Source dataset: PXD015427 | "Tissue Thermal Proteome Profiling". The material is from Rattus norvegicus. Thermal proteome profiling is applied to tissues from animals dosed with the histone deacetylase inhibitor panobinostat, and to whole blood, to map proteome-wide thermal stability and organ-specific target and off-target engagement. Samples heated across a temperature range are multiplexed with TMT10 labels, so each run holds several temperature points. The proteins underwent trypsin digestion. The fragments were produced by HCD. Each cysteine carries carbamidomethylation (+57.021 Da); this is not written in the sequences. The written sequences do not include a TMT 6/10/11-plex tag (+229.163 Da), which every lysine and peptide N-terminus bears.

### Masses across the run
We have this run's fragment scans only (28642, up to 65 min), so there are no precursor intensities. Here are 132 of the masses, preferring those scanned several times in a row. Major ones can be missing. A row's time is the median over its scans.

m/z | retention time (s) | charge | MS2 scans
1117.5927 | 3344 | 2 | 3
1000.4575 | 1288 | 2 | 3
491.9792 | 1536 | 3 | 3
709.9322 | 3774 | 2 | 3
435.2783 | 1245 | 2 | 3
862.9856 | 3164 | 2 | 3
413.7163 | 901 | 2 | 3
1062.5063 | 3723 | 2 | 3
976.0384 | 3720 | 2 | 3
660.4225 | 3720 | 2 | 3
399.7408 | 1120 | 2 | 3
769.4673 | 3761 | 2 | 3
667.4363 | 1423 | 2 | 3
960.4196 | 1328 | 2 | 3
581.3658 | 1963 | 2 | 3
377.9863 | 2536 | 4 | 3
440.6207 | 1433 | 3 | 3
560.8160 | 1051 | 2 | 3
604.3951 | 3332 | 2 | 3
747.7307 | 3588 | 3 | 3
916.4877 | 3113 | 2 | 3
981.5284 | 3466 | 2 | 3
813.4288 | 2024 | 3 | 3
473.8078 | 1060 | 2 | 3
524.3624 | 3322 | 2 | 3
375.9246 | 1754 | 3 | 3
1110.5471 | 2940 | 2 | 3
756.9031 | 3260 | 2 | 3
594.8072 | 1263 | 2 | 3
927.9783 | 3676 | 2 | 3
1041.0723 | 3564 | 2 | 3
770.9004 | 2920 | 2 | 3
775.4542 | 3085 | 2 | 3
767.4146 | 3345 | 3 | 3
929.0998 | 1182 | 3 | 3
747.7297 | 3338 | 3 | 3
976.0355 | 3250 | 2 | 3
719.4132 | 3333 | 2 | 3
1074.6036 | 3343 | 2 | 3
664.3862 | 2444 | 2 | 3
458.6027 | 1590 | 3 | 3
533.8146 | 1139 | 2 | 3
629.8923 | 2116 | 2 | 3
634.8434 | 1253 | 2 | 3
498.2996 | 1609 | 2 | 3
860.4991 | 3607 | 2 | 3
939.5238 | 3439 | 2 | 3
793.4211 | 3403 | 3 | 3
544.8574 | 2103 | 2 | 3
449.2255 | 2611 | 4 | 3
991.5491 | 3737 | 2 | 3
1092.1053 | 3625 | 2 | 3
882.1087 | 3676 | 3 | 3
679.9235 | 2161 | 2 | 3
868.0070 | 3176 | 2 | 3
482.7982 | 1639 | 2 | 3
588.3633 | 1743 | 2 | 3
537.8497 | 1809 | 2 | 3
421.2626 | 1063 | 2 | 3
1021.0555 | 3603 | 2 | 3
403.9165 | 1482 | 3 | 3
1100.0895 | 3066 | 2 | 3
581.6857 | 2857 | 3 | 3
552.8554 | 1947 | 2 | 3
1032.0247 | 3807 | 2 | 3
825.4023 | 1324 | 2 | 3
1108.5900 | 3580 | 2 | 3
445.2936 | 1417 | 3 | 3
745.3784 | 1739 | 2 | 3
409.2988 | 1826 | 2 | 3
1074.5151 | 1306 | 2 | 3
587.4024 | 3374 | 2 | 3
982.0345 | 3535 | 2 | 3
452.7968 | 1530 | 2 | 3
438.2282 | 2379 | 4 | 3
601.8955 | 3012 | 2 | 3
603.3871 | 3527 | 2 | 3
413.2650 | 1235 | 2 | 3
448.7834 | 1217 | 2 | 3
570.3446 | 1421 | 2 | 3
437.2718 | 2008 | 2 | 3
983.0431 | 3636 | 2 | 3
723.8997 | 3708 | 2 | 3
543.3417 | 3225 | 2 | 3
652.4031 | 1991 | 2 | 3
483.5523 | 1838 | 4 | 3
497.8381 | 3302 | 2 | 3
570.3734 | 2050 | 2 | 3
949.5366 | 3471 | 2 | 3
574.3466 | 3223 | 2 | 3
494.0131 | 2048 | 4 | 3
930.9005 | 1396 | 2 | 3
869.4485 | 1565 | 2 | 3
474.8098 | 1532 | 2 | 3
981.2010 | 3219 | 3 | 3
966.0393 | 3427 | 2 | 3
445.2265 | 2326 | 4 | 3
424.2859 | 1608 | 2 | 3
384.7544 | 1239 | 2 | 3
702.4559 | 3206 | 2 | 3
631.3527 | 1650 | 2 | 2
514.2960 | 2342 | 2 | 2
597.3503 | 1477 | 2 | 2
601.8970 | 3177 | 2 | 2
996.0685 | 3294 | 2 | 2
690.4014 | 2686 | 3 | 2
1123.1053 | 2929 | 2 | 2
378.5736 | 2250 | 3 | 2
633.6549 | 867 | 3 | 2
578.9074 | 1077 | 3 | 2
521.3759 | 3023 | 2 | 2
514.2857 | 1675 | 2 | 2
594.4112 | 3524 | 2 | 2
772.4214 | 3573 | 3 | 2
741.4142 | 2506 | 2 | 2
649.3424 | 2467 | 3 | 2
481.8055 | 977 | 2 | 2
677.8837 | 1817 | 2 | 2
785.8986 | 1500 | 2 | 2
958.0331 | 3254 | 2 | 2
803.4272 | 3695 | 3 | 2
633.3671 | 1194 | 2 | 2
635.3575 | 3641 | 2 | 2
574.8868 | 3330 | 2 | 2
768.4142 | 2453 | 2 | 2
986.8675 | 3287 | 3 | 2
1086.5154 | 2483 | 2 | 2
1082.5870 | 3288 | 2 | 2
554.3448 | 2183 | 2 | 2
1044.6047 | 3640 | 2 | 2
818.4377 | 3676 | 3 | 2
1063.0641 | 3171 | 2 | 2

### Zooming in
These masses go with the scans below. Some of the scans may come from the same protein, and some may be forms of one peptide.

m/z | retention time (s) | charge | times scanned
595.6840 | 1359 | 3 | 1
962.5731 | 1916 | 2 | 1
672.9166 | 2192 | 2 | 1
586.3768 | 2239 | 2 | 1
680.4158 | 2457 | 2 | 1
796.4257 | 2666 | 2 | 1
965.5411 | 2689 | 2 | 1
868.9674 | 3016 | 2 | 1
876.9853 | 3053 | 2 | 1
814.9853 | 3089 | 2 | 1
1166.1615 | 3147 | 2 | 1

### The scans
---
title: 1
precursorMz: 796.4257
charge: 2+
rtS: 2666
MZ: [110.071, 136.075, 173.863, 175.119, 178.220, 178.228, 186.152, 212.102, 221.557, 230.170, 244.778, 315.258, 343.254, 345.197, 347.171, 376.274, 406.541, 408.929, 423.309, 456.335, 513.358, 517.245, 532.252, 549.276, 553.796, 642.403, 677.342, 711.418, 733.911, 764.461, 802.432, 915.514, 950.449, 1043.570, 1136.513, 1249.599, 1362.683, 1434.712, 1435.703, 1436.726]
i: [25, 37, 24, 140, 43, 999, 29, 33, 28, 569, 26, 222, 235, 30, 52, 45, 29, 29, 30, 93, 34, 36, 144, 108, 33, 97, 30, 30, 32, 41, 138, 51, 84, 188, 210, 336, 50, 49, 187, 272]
Fragment assignments: immonium Y at 136.075; y1+ at 175.119; int PGG at 212.102; tag ion at 230.170; a1+ at 315.258; b1+ at 343.254; b2+ at 456.335; b3+ at 513.358; y5-NH3+ at 532.252; y5+ at 549.276; b4+ at 642.403; y6+ at 677.342; b5+ at 802.432; b6+ at 915.514; y8+ at 950.449; b7+ at 1043.570; y10+ at 1136.513; y11+ at 1249.599
Best match: ILGECLQPGGYR [99%]
Protein: Squalene monooxygenase (Sqle, P52020)

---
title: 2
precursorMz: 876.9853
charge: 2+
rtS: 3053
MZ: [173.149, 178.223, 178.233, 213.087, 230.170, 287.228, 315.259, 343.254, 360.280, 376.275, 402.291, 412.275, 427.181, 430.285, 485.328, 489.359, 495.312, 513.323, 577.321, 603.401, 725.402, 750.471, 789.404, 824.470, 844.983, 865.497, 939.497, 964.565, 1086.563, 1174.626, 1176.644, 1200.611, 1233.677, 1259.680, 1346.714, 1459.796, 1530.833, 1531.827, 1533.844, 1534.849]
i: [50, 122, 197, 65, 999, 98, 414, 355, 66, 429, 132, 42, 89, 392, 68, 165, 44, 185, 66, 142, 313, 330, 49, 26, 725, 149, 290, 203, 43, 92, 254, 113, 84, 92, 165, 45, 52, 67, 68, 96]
Fragment assignments: int PD at 213.087; tag ion at 230.170; a1+ at 315.259; b1+ at 343.254; y1+ at 376.275; a2+ at 402.291; b2-H2O+ at 412.275; int PDVD at 427.181; b2+ at 430.285; y2+ at 489.359; b3-CH4SO+ at 513.323; b3+ at 577.321; y3+ at 603.401; b5-CH4SO+ at 725.402; y4+ at 750.471; b5+ at 789.404; b6-CH4SO+ at 824.470; precursor-CH4SO++ at 844.983; y5+ at 865.497; b7-CH4SO+ at 939.497; y6+ at 964.565; b8-CH4SO+ at 1086.563; y8+ at 1176.644; b9-CH4SO+ at 1200.611; y9-CH4SO+ at 1259.680; y10-CH4SO+ at 1346.714
Best match: ISM[+15.9949]PDVDFNLK [99%]
Protein: AHNAK nucleoprotein (Ahnak, A0ABK0LFP9)

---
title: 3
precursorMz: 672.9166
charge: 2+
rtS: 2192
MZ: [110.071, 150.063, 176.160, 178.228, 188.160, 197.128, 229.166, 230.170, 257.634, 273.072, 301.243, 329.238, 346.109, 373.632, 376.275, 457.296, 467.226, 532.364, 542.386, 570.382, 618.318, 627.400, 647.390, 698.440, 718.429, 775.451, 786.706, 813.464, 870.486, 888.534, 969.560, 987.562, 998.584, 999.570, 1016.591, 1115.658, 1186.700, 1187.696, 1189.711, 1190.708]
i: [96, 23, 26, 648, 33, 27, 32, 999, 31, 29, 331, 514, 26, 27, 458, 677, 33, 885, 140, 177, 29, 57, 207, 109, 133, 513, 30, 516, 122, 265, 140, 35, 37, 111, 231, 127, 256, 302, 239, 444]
Fragment assignments: tag ion at 230.170; a1+ at 301.243; b1+ at 329.238; y1+ at 376.275; b2+ at 457.296; y3+ at 532.364; a3+ at 542.386; b3+ at 570.382; b4+ at 627.400; y4+ at 647.390; b5+ at 698.440; y5+ at 718.429; y6+ at 775.451; b6+ at 813.464; b7+ at 870.486; y7+ at 888.534; b8+ at 969.560; y8-H2O+ at 998.584; y8-NH3+ at 999.570; y8+ at 1016.591
Best match: VQIGADGVK [99%]
Protein: AHNAK nucleoprotein (Ahnak, A0ABK0LFP9)

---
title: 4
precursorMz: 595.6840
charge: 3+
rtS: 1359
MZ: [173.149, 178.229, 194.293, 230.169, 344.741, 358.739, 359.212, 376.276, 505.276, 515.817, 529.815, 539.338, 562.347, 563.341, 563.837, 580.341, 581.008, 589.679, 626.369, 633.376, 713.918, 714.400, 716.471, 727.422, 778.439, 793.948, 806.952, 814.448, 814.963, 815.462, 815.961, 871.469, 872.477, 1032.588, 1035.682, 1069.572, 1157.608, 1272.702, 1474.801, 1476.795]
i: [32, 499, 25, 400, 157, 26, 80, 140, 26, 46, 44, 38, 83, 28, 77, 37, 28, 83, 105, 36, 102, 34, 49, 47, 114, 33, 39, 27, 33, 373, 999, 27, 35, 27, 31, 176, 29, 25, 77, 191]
Fragment assignments: tag ion at 230.169; b2++ at 358.739; b1+ at 359.212; y1+ at 376.276; b6++ at 529.815; y2+ at 539.338; b7++ at 580.341; precursor-H2O+++ at 589.679; y3+ at 626.369; y9++ at 713.918; b2+ at 716.471; y4+ at 727.422; y5+ at 814.448; y6+ at 871.469; y8+ at 1069.572
Best match: EKPTGSTSYK [99%]
Protein: Sperm associated antigen 17 (Spag17, D3ZXP4)

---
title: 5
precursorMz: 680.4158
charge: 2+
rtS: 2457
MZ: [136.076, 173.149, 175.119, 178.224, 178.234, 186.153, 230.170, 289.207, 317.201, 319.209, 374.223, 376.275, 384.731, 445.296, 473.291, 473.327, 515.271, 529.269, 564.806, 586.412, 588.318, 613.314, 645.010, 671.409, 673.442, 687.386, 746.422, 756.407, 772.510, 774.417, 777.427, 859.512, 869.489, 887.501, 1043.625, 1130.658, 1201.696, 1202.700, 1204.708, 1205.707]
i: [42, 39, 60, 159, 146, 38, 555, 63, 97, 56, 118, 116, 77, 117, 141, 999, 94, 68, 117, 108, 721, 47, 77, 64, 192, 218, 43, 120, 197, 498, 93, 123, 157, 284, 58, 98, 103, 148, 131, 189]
Fragment assignments: tag ion at 230.170; a1+ at 289.207; b1+ at 317.201; b2+ at 374.223; y1+ at 376.275; a3+ at 445.296; b3+ at 473.291; y2+ at 473.327; y3+ at 586.412; b4+ at 588.318; precursor-H2O++ at 671.409; y4+ at 673.442; b5+ at 687.386; a6+ at 746.422; b6-H2O+ at 756.407; y5+ at 772.510; b6+ at 774.417; b7-H2O+ at 869.489; b7+ at 887.501; y8+ at 1043.625
Best match: SGVDVSLPK [99%]
Protein: AHNAK nucleoprotein (Ahnak, A0ABK0LFP9)

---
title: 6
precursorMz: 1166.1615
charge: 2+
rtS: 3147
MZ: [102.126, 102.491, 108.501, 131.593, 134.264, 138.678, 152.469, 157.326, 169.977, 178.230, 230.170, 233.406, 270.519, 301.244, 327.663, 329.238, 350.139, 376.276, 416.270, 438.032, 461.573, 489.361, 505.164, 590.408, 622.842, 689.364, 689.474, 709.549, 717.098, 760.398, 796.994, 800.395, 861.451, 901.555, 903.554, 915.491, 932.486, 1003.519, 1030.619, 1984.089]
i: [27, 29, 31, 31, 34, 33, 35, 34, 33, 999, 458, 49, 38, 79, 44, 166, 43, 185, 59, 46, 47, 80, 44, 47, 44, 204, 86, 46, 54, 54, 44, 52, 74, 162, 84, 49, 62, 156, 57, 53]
Fragment assignments: tag ion at 230.170; a1+ at 301.244; b1+ at 329.238; y1+ at 376.276; b2+ at 416.270; y2+ at 489.361; y3+ at 590.408; b5+ at 689.364; y4+ at 689.474; b6+ at 760.398; b7+ at 861.451; y6+ at 901.555; b8+ at 932.486; b9+ at 1003.519
Best match: VSGTDATAALSVGAPDVTLK [99%]
Protein: AHNAK nucleoprotein (Ahnak, A0ABK0LFP9)

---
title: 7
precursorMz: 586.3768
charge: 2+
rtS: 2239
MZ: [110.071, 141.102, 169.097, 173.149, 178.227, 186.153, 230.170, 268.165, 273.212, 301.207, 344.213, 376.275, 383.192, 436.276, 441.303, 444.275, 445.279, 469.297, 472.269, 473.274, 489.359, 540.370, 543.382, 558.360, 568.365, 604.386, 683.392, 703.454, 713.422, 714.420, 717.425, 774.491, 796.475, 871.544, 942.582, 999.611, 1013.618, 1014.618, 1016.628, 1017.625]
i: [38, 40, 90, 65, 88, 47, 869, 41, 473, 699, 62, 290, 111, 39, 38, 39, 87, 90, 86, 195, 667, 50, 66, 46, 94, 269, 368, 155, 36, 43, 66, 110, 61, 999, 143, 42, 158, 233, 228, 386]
Fragment assignments: int PA-CO at 141.102; int PA at 169.097; tag ion at 230.170; int PAV at 268.165; a1+ at 273.212; b1+ at 301.207; y1+ at 376.275; int PAVD at 383.192; y6++ at 436.276; a3+ at 441.303; b3+ at 469.297; y2+ at 489.359; a4+ at 540.370; b4+ at 568.365; y3+ at 604.386; b5+ at 683.392; y4+ at 703.454; y5+ at 774.491; b6+ at 796.475; y6+ at 871.544
Best match: APAVDLK [99%]
Protein: AHNAK nucleoprotein (Ahnak, A0ABK0LFP9)

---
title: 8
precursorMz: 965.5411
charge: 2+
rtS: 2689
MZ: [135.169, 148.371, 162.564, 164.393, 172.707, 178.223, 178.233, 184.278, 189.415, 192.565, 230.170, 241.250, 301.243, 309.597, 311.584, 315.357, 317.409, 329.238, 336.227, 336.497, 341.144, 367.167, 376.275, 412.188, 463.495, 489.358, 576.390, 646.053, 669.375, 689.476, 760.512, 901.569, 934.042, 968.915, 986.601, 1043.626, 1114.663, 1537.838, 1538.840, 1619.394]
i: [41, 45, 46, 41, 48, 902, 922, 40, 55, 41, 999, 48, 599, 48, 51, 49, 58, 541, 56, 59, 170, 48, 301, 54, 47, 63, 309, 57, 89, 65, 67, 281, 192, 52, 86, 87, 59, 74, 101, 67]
Fragment assignments: tag ion at 230.170; a1+ at 301.243; b1+ at 329.238; int PQD at 341.144; y1+ at 376.275; y2+ at 489.358; y3+ at 576.390; b4+ at 669.375; y4+ at 689.476; y5+ at 760.512; y7+ at 986.601; y8+ at 1043.626; y9+ at 1114.663; y13-CH4SO+ at 1537.838; y13-CH4SO+ iso1 at 1538.840
Best match: VPQDM[+15.9949]AGPEALSLK [99%]
Protein: Hemogen (Hemgn, Q6AZ54)

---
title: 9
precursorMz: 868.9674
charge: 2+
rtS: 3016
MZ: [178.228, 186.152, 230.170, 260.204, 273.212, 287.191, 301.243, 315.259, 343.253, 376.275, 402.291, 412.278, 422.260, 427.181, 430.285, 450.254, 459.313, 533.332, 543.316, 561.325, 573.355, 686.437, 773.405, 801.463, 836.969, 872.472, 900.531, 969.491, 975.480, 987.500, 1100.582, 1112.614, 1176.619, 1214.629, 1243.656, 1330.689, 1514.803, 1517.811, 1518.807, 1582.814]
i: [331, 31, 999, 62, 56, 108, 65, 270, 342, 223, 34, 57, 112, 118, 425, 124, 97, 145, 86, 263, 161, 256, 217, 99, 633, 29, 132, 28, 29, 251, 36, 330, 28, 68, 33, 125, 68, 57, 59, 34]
Fragment assignments: tag ion at 230.170; a1+ at 315.259; b1+ at 343.253; y1+ at 376.275; a2+ at 402.291; b2-H2O+ at 412.278; int PDVD at 427.181; b2+ at 430.285; y2-CH4SO+ at 459.313; a3+ at 533.332; b3-H2O+ at 543.316; b3+ at 561.325; y3-CH4SO+ at 573.355; y4-CH4SO+ at 686.437; b5+ at 773.405; y5-CH4SO+ at 801.463; precursor-CH4SO++ at 836.969; b6+ at 872.472; y6-CH4SO+ at 900.531; b7-H2O+ at 969.491; b7+ at 987.500; b8+ at 1100.582; y8-CH4SO+ at 1112.614; y8+ at 1176.619; b9+ at 1214.629; y9-CH4SO+ at 1243.656; y10-CH4SO+ at 1330.689
Best match: ISMPDVDLNM[+15.9949]K [99%]
Protein: AHNAK nucleoprotein (Ahnak, A0ABK0LFP9)

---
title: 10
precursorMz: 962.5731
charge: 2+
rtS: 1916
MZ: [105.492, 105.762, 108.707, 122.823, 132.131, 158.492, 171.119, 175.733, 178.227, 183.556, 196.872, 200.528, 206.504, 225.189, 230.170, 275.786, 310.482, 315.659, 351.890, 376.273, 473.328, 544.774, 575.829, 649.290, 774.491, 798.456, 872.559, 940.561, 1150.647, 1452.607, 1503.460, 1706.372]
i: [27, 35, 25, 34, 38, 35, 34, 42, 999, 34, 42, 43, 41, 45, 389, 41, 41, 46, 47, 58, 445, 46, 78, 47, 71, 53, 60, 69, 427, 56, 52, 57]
Fragment assignments: tag ion at 230.170; y1+ at 376.273; y2+ at 473.328; b6++ at 575.829; y5+ at 774.491; y10++ at 798.456; b4+ at 872.559; b6+ at 1150.647
Best match: VKGEYDVTTPK [98%]
Protein: AHNAK nucleoprotein (Ahnak, A0ABK0LFP9)

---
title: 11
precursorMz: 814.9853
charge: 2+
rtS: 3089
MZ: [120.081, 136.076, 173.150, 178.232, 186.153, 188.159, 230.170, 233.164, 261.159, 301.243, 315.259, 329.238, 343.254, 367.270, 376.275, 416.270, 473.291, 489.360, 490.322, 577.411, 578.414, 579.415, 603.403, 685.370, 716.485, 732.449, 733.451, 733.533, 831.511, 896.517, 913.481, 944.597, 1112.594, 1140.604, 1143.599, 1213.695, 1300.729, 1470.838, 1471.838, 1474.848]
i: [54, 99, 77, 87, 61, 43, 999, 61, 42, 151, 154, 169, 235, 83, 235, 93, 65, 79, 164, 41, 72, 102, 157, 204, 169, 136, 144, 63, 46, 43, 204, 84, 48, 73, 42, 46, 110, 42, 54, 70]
Fragment assignments: tag ion at 230.170; a1+ at 301.243; b1+ at 329.238; y1+ at 376.275; b2+ at 416.270; b3+ at 473.291; y2+ at 489.360; y3+ at 603.403; b5+ at 685.370; y4+ at 716.485; y5+ at 831.511; b7+ at 913.481; y6+ at 944.597; b9+ at 1140.604; y9+ at 1213.695; y10+ at 1300.729
Best match: VSGPDLDLNLK [99%]
Protein: AHNAK nucleoprotein (Ahnak, A0ABK0LFP9)

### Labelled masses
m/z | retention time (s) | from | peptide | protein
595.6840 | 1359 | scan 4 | EKPTGSTSYK | Spag17
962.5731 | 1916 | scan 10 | VKGEYDVTTPK | Ahnak
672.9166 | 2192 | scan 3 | VQIGADGVK | Ahnak
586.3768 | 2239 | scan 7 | APAVDLK | Ahnak
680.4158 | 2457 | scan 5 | SGVDVSLPK | Ahnak
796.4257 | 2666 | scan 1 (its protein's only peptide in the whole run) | ILGECLQPGGYR | Sqle (rests on one peptide)
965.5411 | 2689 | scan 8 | VPQDM[+15.9949]AGPEALSLK | Hemgn
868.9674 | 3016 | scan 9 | ISMPDVDLNM[+15.9949]K | Ahnak
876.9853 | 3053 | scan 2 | ISM[+15.9949]PDVDFNLK | Ahnak
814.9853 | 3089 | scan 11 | VSGPDLDLNLK | Ahnak
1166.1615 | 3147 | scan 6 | VSGTDATAALSVGAPDVTLK | Ahnak

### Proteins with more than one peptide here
- Scans 2, 3, 5, 6, 7, 9, 10 and 11: 8 peptides of AHNAK nucleoprotein (Ahnak, A0ABK0LFP9). These scans cover residues 743-753, 1218-1228, 1633-1639, 1744-1752, 2131-2141, 5099-5109 and 5140-5168 of its 5678 residues.